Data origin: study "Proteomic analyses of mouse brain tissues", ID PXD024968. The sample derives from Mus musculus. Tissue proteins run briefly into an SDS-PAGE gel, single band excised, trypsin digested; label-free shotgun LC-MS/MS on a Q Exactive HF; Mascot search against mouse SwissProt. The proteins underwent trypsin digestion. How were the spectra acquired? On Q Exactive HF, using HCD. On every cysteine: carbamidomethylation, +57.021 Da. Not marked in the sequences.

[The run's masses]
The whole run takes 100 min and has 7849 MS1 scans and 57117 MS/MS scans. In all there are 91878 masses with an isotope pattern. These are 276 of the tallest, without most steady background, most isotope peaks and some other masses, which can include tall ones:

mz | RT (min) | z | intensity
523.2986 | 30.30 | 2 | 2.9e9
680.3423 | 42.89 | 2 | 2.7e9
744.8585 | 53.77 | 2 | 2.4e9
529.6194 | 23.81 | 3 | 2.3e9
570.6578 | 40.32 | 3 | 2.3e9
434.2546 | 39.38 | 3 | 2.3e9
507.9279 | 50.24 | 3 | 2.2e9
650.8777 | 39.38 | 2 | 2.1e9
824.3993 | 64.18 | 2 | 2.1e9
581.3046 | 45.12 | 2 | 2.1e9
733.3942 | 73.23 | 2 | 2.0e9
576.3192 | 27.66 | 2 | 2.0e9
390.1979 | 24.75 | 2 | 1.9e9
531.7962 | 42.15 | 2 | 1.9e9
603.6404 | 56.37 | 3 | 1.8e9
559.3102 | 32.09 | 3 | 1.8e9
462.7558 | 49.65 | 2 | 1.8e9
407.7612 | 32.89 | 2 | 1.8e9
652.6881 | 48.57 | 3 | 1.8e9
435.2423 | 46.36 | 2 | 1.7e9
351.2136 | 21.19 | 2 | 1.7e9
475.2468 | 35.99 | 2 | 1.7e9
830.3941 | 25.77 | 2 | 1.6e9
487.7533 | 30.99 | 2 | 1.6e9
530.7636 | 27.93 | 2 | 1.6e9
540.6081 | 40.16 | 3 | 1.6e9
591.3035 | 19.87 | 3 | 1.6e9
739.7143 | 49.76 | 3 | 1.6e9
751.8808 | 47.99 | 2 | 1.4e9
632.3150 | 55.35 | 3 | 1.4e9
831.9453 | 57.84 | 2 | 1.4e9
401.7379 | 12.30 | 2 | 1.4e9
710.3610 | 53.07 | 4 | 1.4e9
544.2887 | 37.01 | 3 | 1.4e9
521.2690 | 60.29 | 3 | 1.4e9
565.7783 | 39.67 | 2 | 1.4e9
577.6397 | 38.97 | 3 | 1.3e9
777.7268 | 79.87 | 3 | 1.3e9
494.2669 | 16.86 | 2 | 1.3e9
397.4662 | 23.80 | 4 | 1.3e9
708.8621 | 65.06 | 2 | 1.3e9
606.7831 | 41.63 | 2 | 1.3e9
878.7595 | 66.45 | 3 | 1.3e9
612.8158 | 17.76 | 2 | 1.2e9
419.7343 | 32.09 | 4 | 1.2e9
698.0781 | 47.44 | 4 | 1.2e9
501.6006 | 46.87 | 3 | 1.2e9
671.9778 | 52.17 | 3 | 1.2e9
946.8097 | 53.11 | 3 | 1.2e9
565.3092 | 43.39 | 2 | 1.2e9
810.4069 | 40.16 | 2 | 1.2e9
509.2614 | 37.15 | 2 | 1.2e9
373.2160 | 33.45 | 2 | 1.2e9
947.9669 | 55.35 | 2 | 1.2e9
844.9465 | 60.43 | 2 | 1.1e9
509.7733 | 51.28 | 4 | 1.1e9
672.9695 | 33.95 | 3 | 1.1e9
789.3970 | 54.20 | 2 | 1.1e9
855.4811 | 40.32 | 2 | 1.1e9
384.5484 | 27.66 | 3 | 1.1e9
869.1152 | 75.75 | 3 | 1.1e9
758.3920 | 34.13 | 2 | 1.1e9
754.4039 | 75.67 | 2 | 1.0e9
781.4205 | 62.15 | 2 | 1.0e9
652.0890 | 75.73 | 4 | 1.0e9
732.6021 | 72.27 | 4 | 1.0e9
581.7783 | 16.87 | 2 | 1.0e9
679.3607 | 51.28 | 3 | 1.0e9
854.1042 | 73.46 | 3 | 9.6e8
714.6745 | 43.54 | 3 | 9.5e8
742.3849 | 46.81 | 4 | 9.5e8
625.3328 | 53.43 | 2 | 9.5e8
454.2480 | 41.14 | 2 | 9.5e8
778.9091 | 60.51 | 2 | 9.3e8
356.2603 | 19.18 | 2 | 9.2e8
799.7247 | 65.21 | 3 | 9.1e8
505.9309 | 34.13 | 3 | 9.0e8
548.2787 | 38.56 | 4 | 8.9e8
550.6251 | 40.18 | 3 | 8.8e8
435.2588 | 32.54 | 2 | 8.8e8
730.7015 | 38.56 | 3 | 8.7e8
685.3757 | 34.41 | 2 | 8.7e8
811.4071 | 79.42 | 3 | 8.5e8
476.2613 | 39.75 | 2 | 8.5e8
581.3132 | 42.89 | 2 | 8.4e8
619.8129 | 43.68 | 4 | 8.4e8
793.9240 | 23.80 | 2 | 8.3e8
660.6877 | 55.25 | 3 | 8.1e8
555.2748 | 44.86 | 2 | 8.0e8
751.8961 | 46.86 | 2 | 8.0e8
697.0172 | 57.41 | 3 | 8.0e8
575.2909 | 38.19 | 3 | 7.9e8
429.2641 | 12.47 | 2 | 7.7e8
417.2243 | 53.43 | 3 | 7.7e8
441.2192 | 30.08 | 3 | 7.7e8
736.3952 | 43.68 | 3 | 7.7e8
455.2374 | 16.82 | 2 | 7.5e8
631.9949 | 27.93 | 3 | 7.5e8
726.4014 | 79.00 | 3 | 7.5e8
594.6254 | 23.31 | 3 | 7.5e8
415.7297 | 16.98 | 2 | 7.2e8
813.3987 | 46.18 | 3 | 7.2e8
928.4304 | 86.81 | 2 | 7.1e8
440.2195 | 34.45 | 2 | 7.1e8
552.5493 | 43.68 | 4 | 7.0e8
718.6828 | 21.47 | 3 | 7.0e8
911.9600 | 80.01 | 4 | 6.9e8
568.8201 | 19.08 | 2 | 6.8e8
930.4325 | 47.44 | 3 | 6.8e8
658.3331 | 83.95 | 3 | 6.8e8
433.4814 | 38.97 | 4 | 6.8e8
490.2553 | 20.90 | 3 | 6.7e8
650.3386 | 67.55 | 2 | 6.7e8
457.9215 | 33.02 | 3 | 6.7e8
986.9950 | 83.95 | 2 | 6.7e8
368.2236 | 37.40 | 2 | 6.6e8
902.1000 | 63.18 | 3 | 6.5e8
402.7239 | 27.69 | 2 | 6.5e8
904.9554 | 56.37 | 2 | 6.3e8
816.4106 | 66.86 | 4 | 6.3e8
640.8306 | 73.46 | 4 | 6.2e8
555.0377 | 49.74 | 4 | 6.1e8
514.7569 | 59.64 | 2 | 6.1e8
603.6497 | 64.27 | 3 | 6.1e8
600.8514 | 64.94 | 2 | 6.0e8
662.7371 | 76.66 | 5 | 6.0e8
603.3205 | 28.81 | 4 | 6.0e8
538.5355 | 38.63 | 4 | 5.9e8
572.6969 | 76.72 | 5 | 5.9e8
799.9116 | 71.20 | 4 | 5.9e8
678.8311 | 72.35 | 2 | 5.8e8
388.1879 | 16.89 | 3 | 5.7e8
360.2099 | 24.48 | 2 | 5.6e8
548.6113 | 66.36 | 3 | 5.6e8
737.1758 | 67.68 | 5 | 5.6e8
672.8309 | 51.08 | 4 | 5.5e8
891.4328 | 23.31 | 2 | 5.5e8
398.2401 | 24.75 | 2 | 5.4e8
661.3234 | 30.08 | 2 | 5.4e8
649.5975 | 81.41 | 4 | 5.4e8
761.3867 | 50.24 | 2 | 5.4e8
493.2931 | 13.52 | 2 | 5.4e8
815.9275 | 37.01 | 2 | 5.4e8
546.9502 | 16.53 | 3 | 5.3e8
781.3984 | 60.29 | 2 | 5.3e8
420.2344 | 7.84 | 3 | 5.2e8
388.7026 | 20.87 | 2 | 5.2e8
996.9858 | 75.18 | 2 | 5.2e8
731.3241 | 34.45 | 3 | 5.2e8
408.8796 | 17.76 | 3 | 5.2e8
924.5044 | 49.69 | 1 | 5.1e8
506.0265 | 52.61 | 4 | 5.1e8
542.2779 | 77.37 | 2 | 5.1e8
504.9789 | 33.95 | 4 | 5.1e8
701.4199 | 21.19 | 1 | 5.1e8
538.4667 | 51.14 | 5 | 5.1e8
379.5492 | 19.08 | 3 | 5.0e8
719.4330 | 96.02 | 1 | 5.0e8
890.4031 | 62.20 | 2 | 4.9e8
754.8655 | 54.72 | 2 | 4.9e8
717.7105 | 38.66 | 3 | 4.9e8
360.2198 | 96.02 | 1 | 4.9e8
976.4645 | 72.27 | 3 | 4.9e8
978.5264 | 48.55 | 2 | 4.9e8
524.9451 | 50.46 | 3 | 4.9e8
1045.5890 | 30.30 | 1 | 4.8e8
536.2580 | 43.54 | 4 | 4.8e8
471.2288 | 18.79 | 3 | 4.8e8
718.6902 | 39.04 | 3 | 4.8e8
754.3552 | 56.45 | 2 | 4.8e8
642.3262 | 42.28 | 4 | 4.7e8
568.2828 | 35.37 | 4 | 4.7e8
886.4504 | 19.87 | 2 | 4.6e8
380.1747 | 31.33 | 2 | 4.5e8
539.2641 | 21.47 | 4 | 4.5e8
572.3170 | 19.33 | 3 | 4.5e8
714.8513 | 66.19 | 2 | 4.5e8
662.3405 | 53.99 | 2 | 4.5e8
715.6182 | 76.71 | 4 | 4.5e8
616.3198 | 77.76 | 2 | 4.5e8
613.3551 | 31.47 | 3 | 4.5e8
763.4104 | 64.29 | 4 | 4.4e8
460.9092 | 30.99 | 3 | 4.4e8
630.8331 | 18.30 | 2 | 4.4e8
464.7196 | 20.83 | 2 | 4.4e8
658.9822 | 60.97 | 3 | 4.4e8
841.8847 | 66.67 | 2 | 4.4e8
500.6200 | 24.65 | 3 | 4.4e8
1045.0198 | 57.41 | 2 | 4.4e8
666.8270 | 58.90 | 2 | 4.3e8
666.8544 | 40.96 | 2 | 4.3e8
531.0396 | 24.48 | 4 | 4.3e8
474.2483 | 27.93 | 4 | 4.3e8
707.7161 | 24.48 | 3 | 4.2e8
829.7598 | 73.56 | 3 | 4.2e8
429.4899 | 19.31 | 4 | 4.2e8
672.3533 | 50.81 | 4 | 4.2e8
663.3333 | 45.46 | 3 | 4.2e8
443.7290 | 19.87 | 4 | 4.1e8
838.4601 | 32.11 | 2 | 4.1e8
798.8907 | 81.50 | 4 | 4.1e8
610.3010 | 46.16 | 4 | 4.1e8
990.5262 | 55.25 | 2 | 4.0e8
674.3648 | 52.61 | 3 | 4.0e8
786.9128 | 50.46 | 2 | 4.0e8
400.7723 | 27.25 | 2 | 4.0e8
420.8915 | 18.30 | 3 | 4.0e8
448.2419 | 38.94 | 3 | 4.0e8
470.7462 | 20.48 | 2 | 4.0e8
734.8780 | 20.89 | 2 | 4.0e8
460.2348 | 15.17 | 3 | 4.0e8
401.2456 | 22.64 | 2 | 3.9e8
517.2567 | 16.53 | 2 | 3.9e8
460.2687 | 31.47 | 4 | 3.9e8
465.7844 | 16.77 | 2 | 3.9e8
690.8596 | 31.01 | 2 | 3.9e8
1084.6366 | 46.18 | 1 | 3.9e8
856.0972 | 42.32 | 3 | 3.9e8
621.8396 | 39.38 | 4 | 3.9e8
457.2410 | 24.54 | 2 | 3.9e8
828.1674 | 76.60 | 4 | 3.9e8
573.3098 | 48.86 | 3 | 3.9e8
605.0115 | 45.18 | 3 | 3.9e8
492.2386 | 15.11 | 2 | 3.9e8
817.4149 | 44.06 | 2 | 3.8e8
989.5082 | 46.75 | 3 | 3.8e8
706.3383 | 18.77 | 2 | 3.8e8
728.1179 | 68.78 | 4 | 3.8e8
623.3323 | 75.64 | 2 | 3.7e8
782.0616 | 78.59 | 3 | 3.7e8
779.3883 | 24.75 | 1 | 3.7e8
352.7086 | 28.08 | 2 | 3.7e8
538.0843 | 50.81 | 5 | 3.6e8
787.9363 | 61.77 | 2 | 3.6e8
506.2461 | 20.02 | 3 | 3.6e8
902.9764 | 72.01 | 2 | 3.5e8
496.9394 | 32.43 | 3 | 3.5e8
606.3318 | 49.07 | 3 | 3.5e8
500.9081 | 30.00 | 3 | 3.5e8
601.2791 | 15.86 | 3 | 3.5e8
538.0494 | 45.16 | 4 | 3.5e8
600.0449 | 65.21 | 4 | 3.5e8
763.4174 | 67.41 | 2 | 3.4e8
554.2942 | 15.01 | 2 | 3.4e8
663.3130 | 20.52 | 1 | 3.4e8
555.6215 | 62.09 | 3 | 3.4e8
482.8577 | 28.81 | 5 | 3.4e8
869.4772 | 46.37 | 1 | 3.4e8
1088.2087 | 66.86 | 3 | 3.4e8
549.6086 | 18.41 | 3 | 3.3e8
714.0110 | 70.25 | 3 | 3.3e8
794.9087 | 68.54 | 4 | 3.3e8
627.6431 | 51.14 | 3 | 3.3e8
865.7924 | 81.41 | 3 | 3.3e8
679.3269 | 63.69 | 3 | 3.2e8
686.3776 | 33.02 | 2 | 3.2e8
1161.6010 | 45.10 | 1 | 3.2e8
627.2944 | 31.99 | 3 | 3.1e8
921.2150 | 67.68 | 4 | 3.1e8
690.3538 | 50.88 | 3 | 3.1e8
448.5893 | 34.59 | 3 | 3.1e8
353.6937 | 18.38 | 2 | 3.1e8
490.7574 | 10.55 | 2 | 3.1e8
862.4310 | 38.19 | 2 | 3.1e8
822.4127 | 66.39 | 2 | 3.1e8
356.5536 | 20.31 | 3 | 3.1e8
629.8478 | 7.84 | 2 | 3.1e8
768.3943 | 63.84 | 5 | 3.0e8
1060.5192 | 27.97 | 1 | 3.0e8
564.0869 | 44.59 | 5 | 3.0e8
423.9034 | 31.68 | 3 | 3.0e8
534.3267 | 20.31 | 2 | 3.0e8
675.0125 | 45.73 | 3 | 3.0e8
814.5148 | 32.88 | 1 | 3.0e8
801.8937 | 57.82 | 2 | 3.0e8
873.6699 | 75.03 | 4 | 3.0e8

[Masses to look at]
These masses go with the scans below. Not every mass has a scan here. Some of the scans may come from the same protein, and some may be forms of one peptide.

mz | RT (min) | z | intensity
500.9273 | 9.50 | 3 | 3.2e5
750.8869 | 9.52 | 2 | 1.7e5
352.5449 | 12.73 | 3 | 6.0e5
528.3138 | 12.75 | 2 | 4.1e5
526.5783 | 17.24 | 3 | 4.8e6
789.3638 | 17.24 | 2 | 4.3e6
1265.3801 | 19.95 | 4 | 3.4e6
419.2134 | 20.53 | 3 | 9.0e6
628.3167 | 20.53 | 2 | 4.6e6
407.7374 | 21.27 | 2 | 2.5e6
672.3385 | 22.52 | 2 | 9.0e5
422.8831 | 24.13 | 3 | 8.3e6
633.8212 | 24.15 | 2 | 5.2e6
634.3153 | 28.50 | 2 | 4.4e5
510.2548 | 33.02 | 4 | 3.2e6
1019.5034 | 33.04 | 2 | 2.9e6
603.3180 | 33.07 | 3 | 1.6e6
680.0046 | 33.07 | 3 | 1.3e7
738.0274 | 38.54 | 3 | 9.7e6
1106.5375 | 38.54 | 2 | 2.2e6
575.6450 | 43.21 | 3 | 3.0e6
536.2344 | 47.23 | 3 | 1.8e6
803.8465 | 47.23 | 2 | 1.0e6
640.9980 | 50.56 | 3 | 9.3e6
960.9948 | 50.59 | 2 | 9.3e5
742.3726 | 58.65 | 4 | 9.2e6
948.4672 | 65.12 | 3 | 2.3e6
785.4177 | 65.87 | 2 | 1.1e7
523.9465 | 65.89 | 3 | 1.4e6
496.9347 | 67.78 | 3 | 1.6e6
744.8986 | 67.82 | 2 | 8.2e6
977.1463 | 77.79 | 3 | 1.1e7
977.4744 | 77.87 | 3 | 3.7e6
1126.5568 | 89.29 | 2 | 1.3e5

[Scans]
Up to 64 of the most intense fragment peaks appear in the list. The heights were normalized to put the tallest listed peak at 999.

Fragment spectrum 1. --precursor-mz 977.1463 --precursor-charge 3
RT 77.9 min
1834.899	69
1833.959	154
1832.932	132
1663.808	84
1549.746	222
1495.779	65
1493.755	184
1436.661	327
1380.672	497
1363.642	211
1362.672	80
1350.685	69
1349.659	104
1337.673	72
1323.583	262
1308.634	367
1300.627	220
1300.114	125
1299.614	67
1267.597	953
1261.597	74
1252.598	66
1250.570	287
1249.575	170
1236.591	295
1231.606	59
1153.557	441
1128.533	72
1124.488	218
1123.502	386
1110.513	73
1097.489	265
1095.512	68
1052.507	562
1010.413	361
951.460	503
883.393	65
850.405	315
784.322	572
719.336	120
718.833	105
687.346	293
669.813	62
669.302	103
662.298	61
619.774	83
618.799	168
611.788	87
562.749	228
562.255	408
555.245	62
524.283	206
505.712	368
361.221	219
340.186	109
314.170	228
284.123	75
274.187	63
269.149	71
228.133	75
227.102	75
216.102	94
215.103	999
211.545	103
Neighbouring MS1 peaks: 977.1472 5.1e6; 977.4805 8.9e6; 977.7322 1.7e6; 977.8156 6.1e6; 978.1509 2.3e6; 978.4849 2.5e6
Annotated peaks: 215.10 -> b2, 1267.60 -> y10, 1052.51 -> y8, 951.46 -> y7, 1380.67 -> y11, 1153.56 -> y9, 1308.63 -> y22++, 1436.66 -> b13, 850.41 -> y6, 687.35 -> y5, 1250.57 -> y10-NH3, 1097.49 -> b10, 1323.58 -> b12, 314.17 -> b3, 1549.75 -> b14, 1300.63 -> y22-NH3++ isotope, 361.22 -> y3, 1363.64 -> y11-NH3, 524.28 -> y4, 1493.76 -> y12, 1249.58 -> y10-H2O, 1832.93 -> y15, 1300.11 -> y22-NH3++, 719.34 -> b13++ isotope, 340.19 -> int. PEI, 718.83 -> b13++, 1349.66 -> y23-NH3++, 1362.67 -> y11-H2O, 227.10 -> int. PE, 228.13 -> int. LN, 284.12 -> int. PAD, 1299.61 -> y22-H2O++, 274.19 -> y2, 662.30 -> b12++
Rank 1: DVVPADNRDDPEIILNTTTYYYSVR, high
Source protein: Ryanodine receptor 1 (Ryr1, E9PZQ0)

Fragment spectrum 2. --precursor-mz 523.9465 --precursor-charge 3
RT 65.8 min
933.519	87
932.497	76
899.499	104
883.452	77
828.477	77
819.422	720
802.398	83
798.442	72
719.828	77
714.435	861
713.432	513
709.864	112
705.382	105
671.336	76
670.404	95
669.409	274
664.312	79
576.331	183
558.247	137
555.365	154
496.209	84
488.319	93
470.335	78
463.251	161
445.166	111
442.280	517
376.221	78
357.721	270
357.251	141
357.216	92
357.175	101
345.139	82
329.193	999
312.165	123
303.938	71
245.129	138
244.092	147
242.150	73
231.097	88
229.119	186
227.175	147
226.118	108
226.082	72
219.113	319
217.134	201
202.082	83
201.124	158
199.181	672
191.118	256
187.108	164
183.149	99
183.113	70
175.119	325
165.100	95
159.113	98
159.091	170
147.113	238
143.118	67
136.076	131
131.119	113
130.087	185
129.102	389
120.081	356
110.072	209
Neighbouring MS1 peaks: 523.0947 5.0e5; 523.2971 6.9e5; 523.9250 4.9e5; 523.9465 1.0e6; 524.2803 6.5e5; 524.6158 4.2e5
Annotated peaks: 329.19 -> y3, 442.28 -> y4, 175.12 -> y1, 669.41 -> y6, 555.37 -> y5, 558.25 -> b5, 312.17 -> y3-NH3, 445.17 -> b4, 899.50 -> y8, 357.18 -> int. QDL, 165.10 -> y3++, 202.08 -> b2, 345.14 -> int. TEN, 671.34 -> b6, 798.44 -> y7
Rank 1: SNQDLITENLLPGR, high
Source protein: Ryanodine receptor 1 (Ryr1, E9PZQ0)

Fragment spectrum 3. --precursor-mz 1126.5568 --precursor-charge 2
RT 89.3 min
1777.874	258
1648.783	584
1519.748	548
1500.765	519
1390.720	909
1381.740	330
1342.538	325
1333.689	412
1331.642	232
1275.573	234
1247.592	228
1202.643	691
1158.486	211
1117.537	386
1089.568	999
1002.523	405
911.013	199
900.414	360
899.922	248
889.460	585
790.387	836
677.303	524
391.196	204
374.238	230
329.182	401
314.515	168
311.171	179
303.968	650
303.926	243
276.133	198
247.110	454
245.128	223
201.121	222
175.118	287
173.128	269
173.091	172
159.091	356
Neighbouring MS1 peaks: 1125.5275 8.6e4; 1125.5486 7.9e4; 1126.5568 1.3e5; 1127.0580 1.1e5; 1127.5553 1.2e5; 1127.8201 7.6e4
Annotated peaks: 1089.57 -> y9, 1390.72 -> y12, 790.39 -> y6, 1202.64 -> y10, 889.46 -> y7, 1648.78 -> y14, 1519.75 -> y13, 677.30 -> y5, 1333.69 -> y11, 1002.52 -> y8, 329.18 -> b3, 1117.54 -> prec-H2O++, 175.12 -> y1, 173.13 -> int. SL-CO, 201.12 -> int. SL, 276.13 -> int. FQ, 311.17 -> b3-H2O
Rank 1: QSLFQEEGMLSLVLNCIDR, high
Source protein: Ryanodine receptor 1 (Ryr1, E9PZQ0)

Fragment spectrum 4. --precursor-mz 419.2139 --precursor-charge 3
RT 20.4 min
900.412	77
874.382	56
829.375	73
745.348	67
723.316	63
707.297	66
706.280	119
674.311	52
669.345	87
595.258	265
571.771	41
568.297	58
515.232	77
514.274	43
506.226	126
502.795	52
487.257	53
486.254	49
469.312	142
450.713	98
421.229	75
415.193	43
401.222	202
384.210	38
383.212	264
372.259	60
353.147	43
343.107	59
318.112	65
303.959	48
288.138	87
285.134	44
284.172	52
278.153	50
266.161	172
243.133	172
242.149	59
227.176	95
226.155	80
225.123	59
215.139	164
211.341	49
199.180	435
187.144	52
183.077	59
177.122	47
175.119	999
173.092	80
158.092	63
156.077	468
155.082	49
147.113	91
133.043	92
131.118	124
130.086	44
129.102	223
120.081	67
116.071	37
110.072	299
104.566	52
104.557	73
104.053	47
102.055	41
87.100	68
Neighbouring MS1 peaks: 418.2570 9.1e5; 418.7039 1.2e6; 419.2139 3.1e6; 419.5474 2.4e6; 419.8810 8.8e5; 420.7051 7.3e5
Annotated peaks: 156.08 -> y1, 199.18 -> a2, 110.07 -> imm H, 266.16 -> y2-H2O, 506.23 -> y8-H2O++, 450.71 -> y7++, 227.18 -> b2, 133.04 -> imm C(cam), 669.35 -> y5, 515.23 -> y8++, 900.41 -> y7, 421.23 -> y3, 829.38 -> y6, 120.08 -> imm F, 568.30 -> y4, 284.17 -> y2, 514.27 -> int. TFHK, 415.19 -> y6++, 571.77 -> y9++, 102.06 -> imm E
Rank 1: LLEACTFHKH, high
Source protein: Serotransferrin (Tf, Q921I1)

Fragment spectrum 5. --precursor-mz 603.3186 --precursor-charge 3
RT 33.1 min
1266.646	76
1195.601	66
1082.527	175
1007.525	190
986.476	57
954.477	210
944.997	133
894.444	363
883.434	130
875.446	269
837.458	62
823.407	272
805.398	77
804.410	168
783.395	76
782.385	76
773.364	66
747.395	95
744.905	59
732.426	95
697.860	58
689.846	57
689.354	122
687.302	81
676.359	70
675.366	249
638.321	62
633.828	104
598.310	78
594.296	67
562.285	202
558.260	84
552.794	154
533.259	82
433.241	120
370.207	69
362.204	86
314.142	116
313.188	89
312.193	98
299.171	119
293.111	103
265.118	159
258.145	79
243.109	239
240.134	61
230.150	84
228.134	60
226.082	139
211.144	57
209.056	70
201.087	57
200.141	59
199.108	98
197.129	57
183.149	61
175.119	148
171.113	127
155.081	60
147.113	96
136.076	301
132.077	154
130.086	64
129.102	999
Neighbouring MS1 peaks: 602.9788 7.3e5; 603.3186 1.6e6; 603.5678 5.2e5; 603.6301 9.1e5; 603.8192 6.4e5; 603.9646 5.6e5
Annotated peaks: 243.11 -> b2, 954.48 -> y8, 1007.53 -> b10-H2O, 1082.53 -> y9, 175.12 -> y1, 226.08 -> b2-NH3, 883.43 -> y7, 689.35 -> y12-NH3++, 299.17 -> int. QAV, 314.14 -> b3, 633.83 -> y11++, 747.40 -> y13++, 313.19 -> int. QAL, 533.26 -> y9-NH3++, 598.31 -> y10++, 783.40 -> y6 isotope, 782.39 -> y6, 1266.65 -> y11, 370.21 -> int. AVQA, 594.30 -> b6-H2O, 1195.60 -> y10, 697.86 -> y12++
Rank 1: NQAVQALQATNHNLER at M+1, fairly high
Source protein: Ubiquitin carboxyl-terminal hydrolase 13 (Usp13, Q5BKP2)

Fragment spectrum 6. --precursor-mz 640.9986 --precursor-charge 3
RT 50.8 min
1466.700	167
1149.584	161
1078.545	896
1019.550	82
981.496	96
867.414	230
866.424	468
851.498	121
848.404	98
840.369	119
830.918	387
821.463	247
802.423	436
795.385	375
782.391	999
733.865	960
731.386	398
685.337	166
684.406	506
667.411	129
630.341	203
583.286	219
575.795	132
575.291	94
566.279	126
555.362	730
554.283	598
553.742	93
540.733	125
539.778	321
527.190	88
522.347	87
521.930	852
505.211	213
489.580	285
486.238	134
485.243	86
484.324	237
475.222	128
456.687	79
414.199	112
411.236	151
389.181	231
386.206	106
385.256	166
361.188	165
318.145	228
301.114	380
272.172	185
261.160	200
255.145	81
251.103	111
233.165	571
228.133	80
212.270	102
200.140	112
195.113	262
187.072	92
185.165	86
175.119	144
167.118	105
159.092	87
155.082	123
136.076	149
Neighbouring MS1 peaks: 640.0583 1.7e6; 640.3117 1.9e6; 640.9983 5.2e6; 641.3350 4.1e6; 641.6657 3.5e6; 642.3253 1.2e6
Annotated peaks: 782.39 -> y14++, 733.87 -> y13++, 1078.55 -> y9, 521.93 -> y14+++, 555.36 -> y5, 554.28 -> y15+++, 233.17 -> a2, 684.41 -> y6, 830.92 -> y15++, 539.78 -> y9++, 195.11 -> int. PP, 821.46 -> y7, 484.32 -> y4, 389.18 -> int. PGYA, 318.15 -> int. PGY, 583.29 -> int. PPPGYA, 261.16 -> b2, 272.17 -> y2, 685.34 -> y12++, 385.26 -> y3, 1149.58 -> y10, 411.24 -> y7++, 136.08 -> imm Y, 175.12 -> y1, 486.24 -> int. PPGYA, 575.80 -> y10++ isotope, 155.08 -> int. PG, 167.12 -> int. PP-CO, 981.50 -> y8, 575.29 -> y10++, 255.15 -> y2-NH3
Rank 1: FLPPPGYAPCHEAVLPR, high
Source protein: Ryanodine receptor 1 (Ryr1, E9PZQ0)

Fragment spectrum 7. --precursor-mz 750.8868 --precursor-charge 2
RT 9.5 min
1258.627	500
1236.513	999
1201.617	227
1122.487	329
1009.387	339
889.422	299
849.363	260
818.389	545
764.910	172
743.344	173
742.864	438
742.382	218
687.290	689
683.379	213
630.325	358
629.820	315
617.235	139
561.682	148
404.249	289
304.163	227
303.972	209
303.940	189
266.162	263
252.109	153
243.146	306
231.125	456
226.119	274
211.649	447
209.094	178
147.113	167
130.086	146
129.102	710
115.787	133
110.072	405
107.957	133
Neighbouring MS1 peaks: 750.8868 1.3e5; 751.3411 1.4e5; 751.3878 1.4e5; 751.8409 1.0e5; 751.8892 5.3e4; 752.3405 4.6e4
Annotated peaks: 129.10 -> y1-H2O, 818.39 -> y8, 1258.63 -> y13, 630.33 -> y13++ isotope, 629.82 -> y13++, 243.15 -> b2, 889.42 -> y9, 404.25 -> y4, 226.12 -> b2-NH3, 1201.62 -> y12, 742.38 -> prec-NH3++, 683.38 -> b7, 147.11 -> y1, 130.09 -> y1-NH3
Rank 1: NKGPSKAPSDDGSLK, fairly high
Source protein: Unconventional myosin-XVIIIa (Myo18a, Q9JMH9)

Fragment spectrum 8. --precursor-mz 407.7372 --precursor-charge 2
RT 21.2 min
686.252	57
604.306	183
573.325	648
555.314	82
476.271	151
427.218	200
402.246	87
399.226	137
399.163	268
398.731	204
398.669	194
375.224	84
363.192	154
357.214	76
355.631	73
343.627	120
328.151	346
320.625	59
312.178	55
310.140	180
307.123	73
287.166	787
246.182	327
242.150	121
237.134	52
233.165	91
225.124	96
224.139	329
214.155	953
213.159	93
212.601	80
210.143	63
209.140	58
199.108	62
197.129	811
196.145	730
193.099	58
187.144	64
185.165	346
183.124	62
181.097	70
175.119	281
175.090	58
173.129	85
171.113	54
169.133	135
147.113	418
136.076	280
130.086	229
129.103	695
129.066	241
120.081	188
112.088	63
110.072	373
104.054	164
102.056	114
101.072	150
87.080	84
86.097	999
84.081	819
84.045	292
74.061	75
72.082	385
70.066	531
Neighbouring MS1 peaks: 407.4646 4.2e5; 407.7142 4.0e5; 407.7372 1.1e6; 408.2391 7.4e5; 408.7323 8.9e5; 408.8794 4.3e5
Annotated peaks: 86.10 -> imm L/I, 214.16 -> a2, 84.08 -> imm K-NH3, 287.17 -> y5++, 129.10 -> y1-H2O, 573.33 -> y5, 70.07 -> imm P, 147.11 -> y1, 72.08 -> imm V, 328.15 -> int. PTE, 224.14 -> b2-H2O, 246.18 -> y2, 84.05 -> imm E-H2O, 130.09 -> y1-NH3, 398.73 -> prec-H2O++, 427.22 -> int. PTEV, 310.14 -> int. PTE-H2O, 476.27 -> y4, 101.07 -> a1, 399.23 -> prec-NH3++, 242.15 -> b2, 102.06 -> imm E, 225.12 -> b2-NH3, 375.22 -> y3, 555.31 -> y5-H2O, 357.21 -> y3-H2O, 74.06 -> imm T, 181.10 -> int. PT-H2O, 199.11 -> int. PT, 171.11 -> int. PT-CO
Rank 1: QIPTEVK, high
Source protein: FUN14 domain-containing protein 2 (Fundc2, Q9D6K8)

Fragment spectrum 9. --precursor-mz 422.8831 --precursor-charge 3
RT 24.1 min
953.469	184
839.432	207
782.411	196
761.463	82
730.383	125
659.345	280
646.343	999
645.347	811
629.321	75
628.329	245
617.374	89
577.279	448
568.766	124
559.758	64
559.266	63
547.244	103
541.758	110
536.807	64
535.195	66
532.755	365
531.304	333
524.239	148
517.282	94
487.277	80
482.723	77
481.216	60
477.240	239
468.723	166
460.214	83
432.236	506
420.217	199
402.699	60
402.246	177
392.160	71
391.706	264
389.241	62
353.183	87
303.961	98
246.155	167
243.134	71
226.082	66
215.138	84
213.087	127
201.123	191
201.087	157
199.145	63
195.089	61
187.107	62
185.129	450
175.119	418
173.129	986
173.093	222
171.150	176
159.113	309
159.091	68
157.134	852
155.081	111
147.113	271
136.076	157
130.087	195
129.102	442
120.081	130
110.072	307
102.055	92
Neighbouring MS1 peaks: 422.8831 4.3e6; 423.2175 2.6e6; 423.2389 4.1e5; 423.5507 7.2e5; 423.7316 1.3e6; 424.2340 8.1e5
Annotated peaks: 157.13 -> a2, 645.35 -> y5, 432.24 -> y3, 185.13 -> b2, 577.28 -> y10++, 175.12 -> y1, 532.76 -> y9-H2O++, 531.30 -> y4, 110.07 -> imm H, 391.71 -> y6++, 628.33 -> y5-NH3, 477.24 -> y8++, 173.09 -> int. AE-CO, 839.43 -> y7, 420.22 -> y7++, 782.41 -> y6, 953.47 -> y8, 246.16 -> y2, 468.72 -> y8-NH3++, 201.09 -> int. AE, 568.77 -> y10-NH3++, 541.76 -> y9++, 102.06 -> imm E, 159.09 -> imm W, 195.09 -> int. GH
Rank 1: LAENGHNVWAR, high
Source protein: Ryanodine receptor 1 (Ryr1, E9PZQ0)

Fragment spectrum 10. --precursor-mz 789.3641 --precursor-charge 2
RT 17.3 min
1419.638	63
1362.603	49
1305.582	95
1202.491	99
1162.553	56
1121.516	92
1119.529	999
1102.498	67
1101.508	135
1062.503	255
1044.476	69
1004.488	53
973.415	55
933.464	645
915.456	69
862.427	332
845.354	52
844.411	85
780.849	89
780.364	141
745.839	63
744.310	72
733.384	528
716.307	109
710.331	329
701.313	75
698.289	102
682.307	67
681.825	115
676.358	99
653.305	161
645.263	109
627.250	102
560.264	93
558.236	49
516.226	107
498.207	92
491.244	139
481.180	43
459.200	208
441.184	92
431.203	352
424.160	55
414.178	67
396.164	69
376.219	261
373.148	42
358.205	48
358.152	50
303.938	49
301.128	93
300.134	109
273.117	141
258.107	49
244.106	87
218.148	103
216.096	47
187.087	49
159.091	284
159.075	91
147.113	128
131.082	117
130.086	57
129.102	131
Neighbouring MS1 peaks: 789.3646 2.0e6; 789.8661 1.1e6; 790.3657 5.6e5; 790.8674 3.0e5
Annotated peaks: 1119.53 -> y12, 933.46 -> y10, 733.38 -> y8, 431.20 -> a5, 862.43 -> y9, 710.33 -> y15++, 159.09 -> imm W, 376.22 -> y4, 1062.50 -> y11, 459.20 -> b5, 653.31 -> y13++, 780.36 -> prec-H2O++, 273.12 -> b4, 491.24 -> y5, 1101.51 -> y12-H2O, 129.10 -> y1-H2O, 147.11 -> y1, 131.08 -> a2, 681.83 -> y14++, 645.26 -> b7, 716.31 -> b8, 516.23 -> b6, 218.15 -> y2, 627.25 -> b7-H2O, 698.29 -> b8-H2O, 676.36 -> y7, 1202.49 -> b13, 1305.58 -> y13, 560.26 -> y12++, 301.13 -> int. GGW, 441.18 -> b5-H2O, 498.21 -> b6-H2O, 159.08 -> b2, 780.85 -> prec-NH3++, 244.11 -> int. GW, 844.41 -> y9-H2O, 701.31 -> y15-H2O++, 915.46 -> y10-H2O, 1044.48 -> y11-H2O, 1102.50 -> y12-NH3, 1419.64 -> y15, 745.84 -> y16++, 130.09 -> y1-NH3, 845.35 -> b9, 358.15 -> int. GGWG, 1362.60 -> y14, 258.11 -> int. GEA, 358.21 -> y4-H2O, 216.10 -> b3, 373.15 -> int. WGE
Rank 1: SAGGWGEAEGGKDGTAK, high
Source protein: Ryanodine receptor 1 (Ryr1, E9PZQ0)

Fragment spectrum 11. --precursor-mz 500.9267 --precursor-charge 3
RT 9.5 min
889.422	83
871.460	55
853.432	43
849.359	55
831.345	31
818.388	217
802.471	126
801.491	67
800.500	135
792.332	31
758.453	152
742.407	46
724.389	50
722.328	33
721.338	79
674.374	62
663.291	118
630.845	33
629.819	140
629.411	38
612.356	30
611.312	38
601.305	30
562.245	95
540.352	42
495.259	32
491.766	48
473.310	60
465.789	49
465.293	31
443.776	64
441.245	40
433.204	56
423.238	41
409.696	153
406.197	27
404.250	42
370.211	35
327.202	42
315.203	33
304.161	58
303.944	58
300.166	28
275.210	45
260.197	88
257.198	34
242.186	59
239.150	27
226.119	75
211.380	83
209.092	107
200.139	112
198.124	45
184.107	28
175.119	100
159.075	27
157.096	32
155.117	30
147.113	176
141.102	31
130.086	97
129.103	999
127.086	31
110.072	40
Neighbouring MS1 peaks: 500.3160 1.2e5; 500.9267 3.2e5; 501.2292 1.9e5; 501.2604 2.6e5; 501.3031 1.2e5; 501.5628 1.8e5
The same neutral mass as scan 7, at another charge and at about the same time. The peaks in common include that scan's y1, y4, y8, y9 and y13++.
Annotated peaks: 129.10 -> y1-H2O, 818.39 -> y8, 147.11 -> y1, 409.70 -> y8++, 629.82 -> y13++, 130.09 -> y1-NH3, 260.20 -> y2, 889.42 -> y9, 721.34 -> y7, 226.12 -> b2-NH3, 242.19 -> y2-H2O, 404.25 -> y4, 370.21 -> int. KGPS, 495.26 -> prec-NH3+++, 612.36 -> b6, 601.31 -> y12++, 300.17 -> b3
Rank 1: NKGPSKAPSDDGSLK, high
Source protein: Unconventional myosin-XVIIIa (Myo18a, Q9JMH9)

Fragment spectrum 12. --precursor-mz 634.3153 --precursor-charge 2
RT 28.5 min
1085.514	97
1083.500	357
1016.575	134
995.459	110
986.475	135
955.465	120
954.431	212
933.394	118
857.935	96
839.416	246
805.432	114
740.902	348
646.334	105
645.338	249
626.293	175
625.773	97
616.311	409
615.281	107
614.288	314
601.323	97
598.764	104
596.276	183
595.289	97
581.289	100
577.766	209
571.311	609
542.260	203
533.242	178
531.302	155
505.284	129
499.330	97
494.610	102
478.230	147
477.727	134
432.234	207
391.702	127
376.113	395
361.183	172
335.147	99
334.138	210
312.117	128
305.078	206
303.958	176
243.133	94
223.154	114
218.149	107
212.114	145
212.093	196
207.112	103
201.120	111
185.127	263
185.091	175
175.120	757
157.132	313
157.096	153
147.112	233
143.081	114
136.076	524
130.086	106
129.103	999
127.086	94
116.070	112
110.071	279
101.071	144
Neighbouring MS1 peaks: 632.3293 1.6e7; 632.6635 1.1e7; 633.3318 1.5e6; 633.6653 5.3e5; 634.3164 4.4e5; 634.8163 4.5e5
Against scan 9, the neutral mass is about 0.99 Da heavier. Shared peaks include that scan's b2, y1, y3, y4, y5, y6++ and y7. Shifted by that mass, divided by the ion's charge: that scan's y8++ to 477.73, y9++ to 542.26, y10++ to 577.77.
Annotated peaks: 175.12 -> y1, 1083.50 -> y9, 157.13 -> a2, 110.07 -> imm H, 185.13 -> b2, 645.34 -> y5, 839.42 -> y7, 954.43 -> y8, 577.77 -> y10++, 432.23 -> y3, 542.26 -> y9++, 533.24 -> y9-H2O++, 531.30 -> y4, 478.23 -> y8++ isotope, 477.73 -> y8++, 391.70 -> y6++
Rank 1: LAEN[+0.9840]GHNVWAR, high
Source protein: Ryanodine receptor 1 (Ryr1, E9PZQ0)

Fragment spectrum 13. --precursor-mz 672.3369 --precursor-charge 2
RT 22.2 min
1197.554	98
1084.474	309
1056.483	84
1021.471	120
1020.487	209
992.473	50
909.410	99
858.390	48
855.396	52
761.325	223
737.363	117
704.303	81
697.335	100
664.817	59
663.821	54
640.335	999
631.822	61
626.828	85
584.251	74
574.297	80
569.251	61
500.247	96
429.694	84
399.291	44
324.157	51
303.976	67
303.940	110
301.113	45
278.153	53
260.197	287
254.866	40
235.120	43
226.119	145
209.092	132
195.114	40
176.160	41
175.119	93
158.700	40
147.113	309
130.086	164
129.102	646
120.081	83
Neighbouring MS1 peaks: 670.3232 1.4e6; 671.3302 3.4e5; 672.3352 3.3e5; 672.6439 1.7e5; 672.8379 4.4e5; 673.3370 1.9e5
Annotated peaks: 640.34 -> prec-CH4SO++, 129.10 -> y1-H2O, 147.11 -> y1, 1084.47 -> b10, 260.20 -> y2, 761.33 -> b7, 130.09 -> y1-NH3, 1197.55 -> b11, 500.25 -> b4, 1056.48 -> a10, 429.69 -> b8++, 704.30 -> b6, 663.82 -> prec-NH3++, 324.16 -> int. PPE
Rank 1: RDVEGM[+15.9949]GPPEIK, high
Source protein: Ryanodine receptor 1 (Ryr1, E9PZQ0)

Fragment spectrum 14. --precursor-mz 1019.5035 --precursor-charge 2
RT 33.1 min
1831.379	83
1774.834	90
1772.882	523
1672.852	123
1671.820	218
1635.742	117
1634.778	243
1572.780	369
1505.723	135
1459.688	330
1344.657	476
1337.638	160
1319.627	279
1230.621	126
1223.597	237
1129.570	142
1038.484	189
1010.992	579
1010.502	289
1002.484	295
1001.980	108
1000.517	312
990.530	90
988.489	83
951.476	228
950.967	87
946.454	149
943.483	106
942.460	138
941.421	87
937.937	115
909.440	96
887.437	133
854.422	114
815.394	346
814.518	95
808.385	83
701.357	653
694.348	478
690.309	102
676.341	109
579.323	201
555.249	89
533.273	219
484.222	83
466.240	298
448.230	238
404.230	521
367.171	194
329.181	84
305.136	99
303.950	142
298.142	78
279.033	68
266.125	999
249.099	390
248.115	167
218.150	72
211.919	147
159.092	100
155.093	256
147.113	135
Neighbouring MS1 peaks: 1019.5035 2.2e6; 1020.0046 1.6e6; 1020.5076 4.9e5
Annotated peaks: 266.13 -> b2, 701.36 -> y6, 1010.99 -> prec-NH3++, 1772.88 -> y16, 404.23 -> y3, 694.35 -> b6, 1344.66 -> y12, 249.10 -> b2-NH3, 1572.78 -> y14, 815.39 -> y7, 1459.69 -> y13, 1000.52 -> y9, 466.24 -> b4, 1010.50 -> prec-H2O++, 1319.63 -> b12-H2O, 1634.78 -> b15, 448.23 -> b4-H2O, 1223.60 -> b11, 533.27 -> y4, 1671.82 -> y15, 579.32 -> b5, 367.17 -> b3, 1038.48 -> b9, 248.12 -> b2-H2O, 1337.64 -> b12, 946.45 -> b17++, 1129.57 -> y10, 942.46 -> y17-NH3++, 1505.72 -> b14, 147.11 -> y1, 1230.62 -> y11, 937.94 -> b17-NH3++, 676.34 -> b6-H2O, 943.48 -> y8, 159.09 -> imm W, 909.44 -> b8, 950.97 -> y17++, 329.18 -> int. QTV, 808.39 -> b7, 484.22 -> int. PAEW, 218.15 -> y2
Rank 1: HQTVLDNTEGKNPAEWAK, high
Source protein: Serotransferrin (Tf, Q921I1)

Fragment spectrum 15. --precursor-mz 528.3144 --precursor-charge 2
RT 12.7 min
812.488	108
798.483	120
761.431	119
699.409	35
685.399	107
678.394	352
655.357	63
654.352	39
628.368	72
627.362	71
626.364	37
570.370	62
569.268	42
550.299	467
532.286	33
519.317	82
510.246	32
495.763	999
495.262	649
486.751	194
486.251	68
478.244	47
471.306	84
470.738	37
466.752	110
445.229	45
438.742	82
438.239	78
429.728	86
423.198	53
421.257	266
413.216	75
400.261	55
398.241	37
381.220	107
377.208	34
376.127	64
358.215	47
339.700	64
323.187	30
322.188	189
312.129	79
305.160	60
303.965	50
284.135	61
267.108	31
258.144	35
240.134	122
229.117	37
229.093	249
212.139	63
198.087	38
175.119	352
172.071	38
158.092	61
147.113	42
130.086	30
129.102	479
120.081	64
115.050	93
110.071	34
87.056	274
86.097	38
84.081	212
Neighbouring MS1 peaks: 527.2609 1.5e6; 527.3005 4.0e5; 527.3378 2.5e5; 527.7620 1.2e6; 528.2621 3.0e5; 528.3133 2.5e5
Annotated peaks: 175.12 -> y1, 84.08 -> imm K-NH3, 240.13 -> b2-H2O, 798.48 -> y7, 685.40 -> y6, 471.31 -> y4, 486.25 -> b4, 570.37 -> y5, 158.09 -> y1-NH3, 400.26 -> y3, 86.10 -> imm L/I, 258.14 -> b2, 377.21 -> b7++
Rank 1: EKLDVAPKR, fairly high
Source protein: Ryanodine receptor 1 (Ryr1, E9PZQ0)
Likely co-fragmented peptide: GGNM[+15.9949]KEVFR, 2+, precursor 527.26. Ions: 115.05 -> b2, 229.09 -> b3, 322.19 -> y2, 376.13 -> b4, 421.26 -> y3, 550.30 -> y4, 678.39 -> y5

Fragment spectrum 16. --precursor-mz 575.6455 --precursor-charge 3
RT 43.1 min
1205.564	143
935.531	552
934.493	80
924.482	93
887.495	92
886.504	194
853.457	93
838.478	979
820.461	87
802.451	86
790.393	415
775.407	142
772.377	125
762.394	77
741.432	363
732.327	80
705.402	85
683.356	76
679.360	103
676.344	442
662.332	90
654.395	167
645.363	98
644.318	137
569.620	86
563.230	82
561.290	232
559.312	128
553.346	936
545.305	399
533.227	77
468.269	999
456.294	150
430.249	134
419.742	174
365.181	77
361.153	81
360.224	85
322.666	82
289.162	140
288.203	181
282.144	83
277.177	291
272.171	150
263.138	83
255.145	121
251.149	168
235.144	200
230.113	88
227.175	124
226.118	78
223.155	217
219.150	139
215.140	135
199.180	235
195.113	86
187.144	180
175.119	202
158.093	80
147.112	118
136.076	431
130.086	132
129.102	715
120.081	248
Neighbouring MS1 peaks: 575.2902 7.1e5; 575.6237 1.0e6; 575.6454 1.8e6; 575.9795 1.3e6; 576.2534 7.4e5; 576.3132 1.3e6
Annotated peaks: 468.27 -> y9++, 838.48 -> y8, 553.35 -> y5, 935.53 -> y9, 790.39 -> b7, 741.43 -> y7, 277.18 -> y5++, 561.29 -> b5, 175.12 -> y1, 419.74 -> y8++, 654.40 -> y6, 456.29 -> y4, 272.17 -> y2, 430.25 -> b4, 772.38 -> b7-H2O, 255.15 -> y2-NH3, 662.33 -> b6, 230.11 -> int. TQ, 820.46 -> y8-H2O, 195.11 -> int. PP, 282.14 -> int. PPS, 322.67 -> b6-H2O++, 361.15 -> int. MTQ, 158.09 -> y1-NH3, 226.12 -> int. QP
Rank 1: KVAMMTQPPSTPALPR, high
Source protein: Ryanodine receptor 1 (Ryr1, E9PZQ0)

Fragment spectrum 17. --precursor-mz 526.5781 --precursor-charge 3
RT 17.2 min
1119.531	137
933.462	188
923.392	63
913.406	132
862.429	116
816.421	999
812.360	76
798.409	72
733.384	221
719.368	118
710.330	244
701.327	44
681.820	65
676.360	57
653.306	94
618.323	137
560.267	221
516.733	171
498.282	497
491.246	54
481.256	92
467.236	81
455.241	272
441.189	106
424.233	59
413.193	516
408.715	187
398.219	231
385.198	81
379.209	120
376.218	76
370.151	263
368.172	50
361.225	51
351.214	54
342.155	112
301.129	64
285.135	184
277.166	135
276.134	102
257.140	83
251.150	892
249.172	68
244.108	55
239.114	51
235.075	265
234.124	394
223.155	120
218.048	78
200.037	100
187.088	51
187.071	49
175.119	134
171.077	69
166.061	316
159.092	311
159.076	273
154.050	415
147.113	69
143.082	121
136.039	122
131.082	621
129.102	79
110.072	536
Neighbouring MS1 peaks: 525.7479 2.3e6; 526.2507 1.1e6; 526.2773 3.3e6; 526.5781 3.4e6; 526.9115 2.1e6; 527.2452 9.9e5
The same neutral mass as scan 10, at another charge and at about the same time. Shared peaks include that scan's y8, y9, y10, y12, y12++, y13++, y14++ and y15++.
Annotated peaks: 131.08 -> a2, 159.09 -> imm W, 159.08 -> b2, 710.33 -> y15++, 560.27 -> y12++, 733.38 -> y8, 933.46 -> y10, 1119.53 -> y12, 862.43 -> y9, 441.19 -> b5-H2O, 653.31 -> y13++, 467.24 -> y10++, 129.10 -> y1-H2O, 376.22 -> y4, 147.11 -> y1, 681.82 -> y14++, 301.13 -> int. GGW, 676.36 -> y7, 491.25 -> y5, 701.33 -> y15-H2O++
Rank 1: SAGGWGEAEGGKDGTAK, high
Source protein: Ryanodine receptor 1 (Ryr1, E9PZQ0)

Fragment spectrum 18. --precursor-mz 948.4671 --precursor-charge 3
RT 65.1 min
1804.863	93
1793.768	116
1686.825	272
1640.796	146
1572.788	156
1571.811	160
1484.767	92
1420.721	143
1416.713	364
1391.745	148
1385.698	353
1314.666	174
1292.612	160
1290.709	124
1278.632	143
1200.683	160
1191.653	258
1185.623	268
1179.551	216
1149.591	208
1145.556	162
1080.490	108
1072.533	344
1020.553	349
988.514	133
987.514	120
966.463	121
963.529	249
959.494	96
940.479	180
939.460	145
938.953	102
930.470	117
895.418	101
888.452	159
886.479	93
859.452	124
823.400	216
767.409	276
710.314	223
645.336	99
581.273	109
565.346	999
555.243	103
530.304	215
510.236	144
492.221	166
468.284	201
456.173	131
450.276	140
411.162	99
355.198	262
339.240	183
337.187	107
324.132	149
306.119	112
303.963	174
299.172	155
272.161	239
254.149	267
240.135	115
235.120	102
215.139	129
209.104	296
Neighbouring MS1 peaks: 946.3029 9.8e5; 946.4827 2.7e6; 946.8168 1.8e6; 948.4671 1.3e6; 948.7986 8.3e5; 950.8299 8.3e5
Annotated peaks: 565.35 -> y5, 1020.55 -> y10, 767.41 -> y7, 254.15 -> b3-H2O, 963.53 -> y9, 272.16 -> b3, 1179.55 -> y22++, 1149.59 -> y11, 1640.80 -> y15, 1278.63 -> y12, 456.17 -> int. PDGAD, 555.24 -> int. PDGADV
Rank 1: LGTITPDGADVYSFQEEGPVSDPHLAK, fairly high
Source protein: Ubiquitin carboxyl-terminal hydrolase 13 (Usp13, Q5BKP2)

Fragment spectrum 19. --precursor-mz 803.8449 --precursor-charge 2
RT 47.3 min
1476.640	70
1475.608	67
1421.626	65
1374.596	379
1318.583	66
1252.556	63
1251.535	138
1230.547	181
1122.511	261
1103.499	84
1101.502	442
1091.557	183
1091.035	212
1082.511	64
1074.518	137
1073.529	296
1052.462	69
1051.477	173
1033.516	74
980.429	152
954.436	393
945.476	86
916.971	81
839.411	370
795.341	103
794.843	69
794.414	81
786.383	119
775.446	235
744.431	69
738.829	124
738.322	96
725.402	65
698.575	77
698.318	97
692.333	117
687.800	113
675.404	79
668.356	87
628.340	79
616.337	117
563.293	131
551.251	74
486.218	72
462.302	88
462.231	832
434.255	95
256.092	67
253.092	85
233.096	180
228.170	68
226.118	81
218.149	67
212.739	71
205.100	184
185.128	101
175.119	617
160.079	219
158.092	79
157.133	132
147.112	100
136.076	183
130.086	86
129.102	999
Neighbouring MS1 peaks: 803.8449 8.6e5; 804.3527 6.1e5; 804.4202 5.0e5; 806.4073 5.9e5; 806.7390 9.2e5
Annotated peaks: 175.12 -> y1, 1101.50 -> y8, 954.44 -> y7, 1374.60 -> y11, 839.41 -> y6, 205.10 -> a2, 1230.55 -> y9, 233.10 -> b2, 563.29 -> y4, 738.83 -> y12++ isotope, 692.33 -> y5, 687.80 -> y11++, 795.34 -> prec-NH3++, 738.32 -> y12++, 434.26 -> y3, 158.09 -> y1-NH3, 551.25 -> y8++, 794.84 -> prec-H2O++
Rank 1: MTGSEFDFEEMKR, high
Source protein: Rab GDP dissociation inhibitor beta (Gdi2, Q61598)

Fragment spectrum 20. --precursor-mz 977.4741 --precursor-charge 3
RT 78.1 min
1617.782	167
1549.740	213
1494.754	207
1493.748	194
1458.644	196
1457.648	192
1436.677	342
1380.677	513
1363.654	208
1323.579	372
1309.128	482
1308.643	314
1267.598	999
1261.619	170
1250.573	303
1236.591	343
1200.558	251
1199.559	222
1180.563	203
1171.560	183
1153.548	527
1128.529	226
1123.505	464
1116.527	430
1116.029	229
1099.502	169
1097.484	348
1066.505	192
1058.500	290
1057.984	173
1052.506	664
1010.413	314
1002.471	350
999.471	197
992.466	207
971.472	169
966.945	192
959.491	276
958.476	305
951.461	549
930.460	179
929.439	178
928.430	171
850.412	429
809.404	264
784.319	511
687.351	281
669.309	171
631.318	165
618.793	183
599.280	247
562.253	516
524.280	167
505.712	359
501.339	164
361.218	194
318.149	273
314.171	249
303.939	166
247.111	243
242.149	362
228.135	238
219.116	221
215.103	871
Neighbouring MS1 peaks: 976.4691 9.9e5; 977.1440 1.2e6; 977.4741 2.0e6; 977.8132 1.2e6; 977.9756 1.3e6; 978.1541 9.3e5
Annotated peaks: 1267.60 -> y10, 215.10 -> b2, 1052.51 -> y8, 951.46 -> y7, 1153.55 -> y9, 1380.68 -> y11, 850.41 -> y6, 1323.58 -> b12, 1097.48 -> b10, 1436.68 -> b13, 1308.64 -> y22++, 1250.57 -> y10-NH3, 687.35 -> y5, 314.17 -> b3, 228.14 -> int. LN, 1549.74 -> b14, 1363.65 -> y11-NH3, 1494.75 -> y12 isotope, 1493.75 -> y12, 361.22 -> y3, 930.46 -> b17-H2O++, 971.47 -> prec-NH3+++, 524.28 -> y4
Rank 1: DVVPADNRDDPEIILNTTTYYYSVR at M+1, low
Source protein: Ryanodine receptor 1 (Ryr1, E9PZQ0), if the peptide is right

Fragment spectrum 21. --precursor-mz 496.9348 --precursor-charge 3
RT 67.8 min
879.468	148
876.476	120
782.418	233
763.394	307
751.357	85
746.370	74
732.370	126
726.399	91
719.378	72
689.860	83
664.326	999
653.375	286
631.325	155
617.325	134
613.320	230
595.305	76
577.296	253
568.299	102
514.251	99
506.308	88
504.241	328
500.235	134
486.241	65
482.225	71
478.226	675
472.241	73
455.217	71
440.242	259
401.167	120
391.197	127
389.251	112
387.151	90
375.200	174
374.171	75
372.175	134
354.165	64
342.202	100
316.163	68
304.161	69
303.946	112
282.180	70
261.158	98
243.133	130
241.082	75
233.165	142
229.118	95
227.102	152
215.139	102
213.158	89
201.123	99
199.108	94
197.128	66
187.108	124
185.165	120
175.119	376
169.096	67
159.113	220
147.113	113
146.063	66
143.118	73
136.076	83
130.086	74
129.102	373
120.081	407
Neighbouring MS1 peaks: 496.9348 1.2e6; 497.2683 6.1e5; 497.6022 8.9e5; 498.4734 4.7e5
Annotated peaks: 664.33 -> y6, 478.23 -> y4, 175.12 -> y1, 129.10 -> a2, 763.39 -> y7, 577.30 -> y5, 613.32 -> b6, 159.11 -> int. VS-CO, 500.24 -> b5, 391.20 -> y3, 187.11 -> int. VS, 185.17 -> int. LV-CO, 401.17 -> int. GDDL, 876.48 -> y8, 342.20 -> int. DLI, 201.12 -> int. DL-CO, 229.12 -> int. DL, 726.40 -> b7, 387.15 -> b4, 213.16 -> int. LV, 595.31 -> b6-H2O, 374.17 -> y3-NH3, 746.37 -> y7-NH3, 472.24 -> a5, 482.23 -> b5-H2O, 304.16 -> y2, 169.10 -> int. VS-H2O
Rank 1: VGDDLILVSVSSER, high
Source protein: Ryanodine receptor 1 (Ryr1, E9PZQ0) (or a close relative)

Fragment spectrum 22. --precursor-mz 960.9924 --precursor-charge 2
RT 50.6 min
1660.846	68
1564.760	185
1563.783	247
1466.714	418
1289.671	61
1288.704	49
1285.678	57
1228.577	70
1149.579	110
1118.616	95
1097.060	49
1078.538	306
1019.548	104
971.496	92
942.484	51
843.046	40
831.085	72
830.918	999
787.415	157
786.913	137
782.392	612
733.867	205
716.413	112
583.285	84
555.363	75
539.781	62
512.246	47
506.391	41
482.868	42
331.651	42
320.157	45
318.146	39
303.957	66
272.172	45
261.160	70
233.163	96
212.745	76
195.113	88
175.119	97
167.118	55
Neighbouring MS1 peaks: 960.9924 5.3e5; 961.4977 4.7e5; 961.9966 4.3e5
The same neutral mass as scan 6, in a different charge state and at about the same time. Shared peaks include that scan's y2, y5, y9, y9++, y10, y13++, y14++ and y15++.
Annotated peaks: 830.92 -> y15++, 782.39 -> y14++, 1466.71 -> y13, 1078.54 -> y9, 1563.78 -> y14, 733.87 -> y13++, 1149.58 -> y10, 175.12 -> y1, 233.16 -> a2, 195.11 -> int. PP, 583.29 -> int. PPPGYA, 555.36 -> y5, 261.16 -> b2, 1660.85 -> y15, 539.78 -> y9++, 167.12 -> int. PP-CO, 272.17 -> y2, 318.15 -> int. PGY
Rank 1: FLPPPGYAPCHEAVLPR, high
Source protein: Ryanodine receptor 1 (Ryr1, E9PZQ0)

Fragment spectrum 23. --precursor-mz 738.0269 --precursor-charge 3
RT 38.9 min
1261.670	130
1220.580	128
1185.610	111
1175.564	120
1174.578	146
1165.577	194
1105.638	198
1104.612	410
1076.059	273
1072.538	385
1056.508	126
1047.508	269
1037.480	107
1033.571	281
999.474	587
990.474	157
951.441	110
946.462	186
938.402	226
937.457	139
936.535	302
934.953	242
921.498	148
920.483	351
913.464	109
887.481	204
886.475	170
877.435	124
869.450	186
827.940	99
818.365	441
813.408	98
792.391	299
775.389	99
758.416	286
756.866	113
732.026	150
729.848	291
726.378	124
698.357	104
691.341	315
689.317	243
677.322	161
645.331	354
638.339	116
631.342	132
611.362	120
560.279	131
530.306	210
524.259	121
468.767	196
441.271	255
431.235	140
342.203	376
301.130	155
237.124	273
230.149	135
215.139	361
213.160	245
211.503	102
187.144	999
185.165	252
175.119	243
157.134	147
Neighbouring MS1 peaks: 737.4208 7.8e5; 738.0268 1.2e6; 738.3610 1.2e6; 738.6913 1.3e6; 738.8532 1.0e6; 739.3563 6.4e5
Annotated peaks: 1104.61 -> y10, 936.54 -> y8, 237.12 -> a2, 175.12 -> y1, 468.77 -> y8++, 732.03 -> prec-H2O+++, 611.36 -> y5
Rank 1: TYM[+15.9949]M[+15.9949]SNGYKPAPLDLSHVR, fairly high
Source protein: Ryanodine receptor 1 (Ryr1, E9PZQ0)

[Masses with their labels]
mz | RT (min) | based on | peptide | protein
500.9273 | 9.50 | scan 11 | NKGPSKAPSDDGSLK | Myo18a
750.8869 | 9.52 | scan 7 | NKGPSKAPSDDGSLK | Myo18a
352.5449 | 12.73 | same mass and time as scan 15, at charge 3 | EKLDVAPKR | Ryr1
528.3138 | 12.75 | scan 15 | EKLDVAPKR | Ryr1
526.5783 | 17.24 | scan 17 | SAGGWGEAEGGKDGTAK | Ryr1
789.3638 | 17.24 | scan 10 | SAGGWGEAEGGKDGTAK | Ryr1
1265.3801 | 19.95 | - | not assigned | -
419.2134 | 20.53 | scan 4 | LLEACTFHKH | Tf
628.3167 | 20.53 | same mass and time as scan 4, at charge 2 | LLEACTFHKH | Tf
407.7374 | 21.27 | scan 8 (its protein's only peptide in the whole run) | QIPTEVK | Fundc2 (rests on one peptide)
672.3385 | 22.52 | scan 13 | RDVEGM[+15.9949]GPPEIK | Ryr1
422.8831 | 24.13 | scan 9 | LAENGHNVWAR | Ryr1
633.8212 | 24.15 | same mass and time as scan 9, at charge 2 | LAENGHNVWAR | Ryr1
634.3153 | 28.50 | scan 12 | LAEN[+0.9840]GHNVWAR | Ryr1
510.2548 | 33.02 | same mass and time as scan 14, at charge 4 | HQTVLDNTEGKNPAEWAK | Tf
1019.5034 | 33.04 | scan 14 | HQTVLDNTEGKNPAEWAK | Tf
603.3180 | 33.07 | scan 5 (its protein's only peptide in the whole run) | NQAVQALQATNHNLER at M+1 | Usp13 (rests on one peptide)
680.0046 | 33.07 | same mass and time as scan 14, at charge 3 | HQTVLDNTEGKNPAEWAK | Tf
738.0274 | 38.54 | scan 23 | TYM[+15.9949]M[+15.9949]SNGYKPAPLDLSHVR | Ryr1
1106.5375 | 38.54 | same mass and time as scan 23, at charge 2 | TYM[+15.9949]M[+15.9949]SNGYKPAPLDLSHVR | Ryr1
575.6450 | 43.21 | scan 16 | KVAMMTQPPSTPALPR | Ryr1
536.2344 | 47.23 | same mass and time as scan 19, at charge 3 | MTGSEFDFEEMKR | Gdi2
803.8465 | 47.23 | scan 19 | MTGSEFDFEEMKR | Gdi2
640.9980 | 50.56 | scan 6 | FLPPPGYAPCHEAVLPR | Ryr1
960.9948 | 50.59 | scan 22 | FLPPPGYAPCHEAVLPR | Ryr1
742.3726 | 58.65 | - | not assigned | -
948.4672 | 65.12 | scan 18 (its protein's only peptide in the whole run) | LGTITPDGADVYSFQEEGPVSDPHLAK | Usp13 (rests on one peptide)
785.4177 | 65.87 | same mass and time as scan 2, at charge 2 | SNQDLITENLLPGR | Ryr1
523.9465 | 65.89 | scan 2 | SNQDLITENLLPGR | Ryr1
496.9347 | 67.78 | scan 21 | VGDDLILVSVSSER | Ryr1 (or a close relative)
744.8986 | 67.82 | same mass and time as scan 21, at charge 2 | VGDDLILVSVSSER | Ryr1 (or a close relative)
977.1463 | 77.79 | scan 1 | DVVPADNRDDPEIILNTTTYYYSVR | Ryr1
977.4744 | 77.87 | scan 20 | DVVPADNRDDPEIILNTTTYYYSVR at M+1 (uncertain) | Ryr1, if the peptide is right
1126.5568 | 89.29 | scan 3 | QSLFQEEGMLSLVLNCIDR | Ryr1

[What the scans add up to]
- Scans 1, 2, 3, 6, 9, 10, 12, 13, 15, 16, 17, 21, 22 and 23: 11 peptides of Ryanodine receptor 1 (Ryr1, E9PZQ0). These scans cover residues 166-179, 322-341, 476-494, 617-630, 803-819, 959-977, 989-999, 1339-1355, 1396-1411 and 1415-1439 of its 5035 residues. 1 of the peptides could also come from a close relative. Scan 20 may belong here too.
- Scans 4 and 14: 2 peptides of Serotransferrin (Tf, Q921I1). These scans cover residues 555-572 and 688-697 of its 697 residues.
- Scans 5 and 18: 2 peptides of Ubiquitin carboxyl-terminal hydrolase 13 (Usp13, Q5BKP2). These scans cover residues 258-284 and 739-754 of its 858 residues.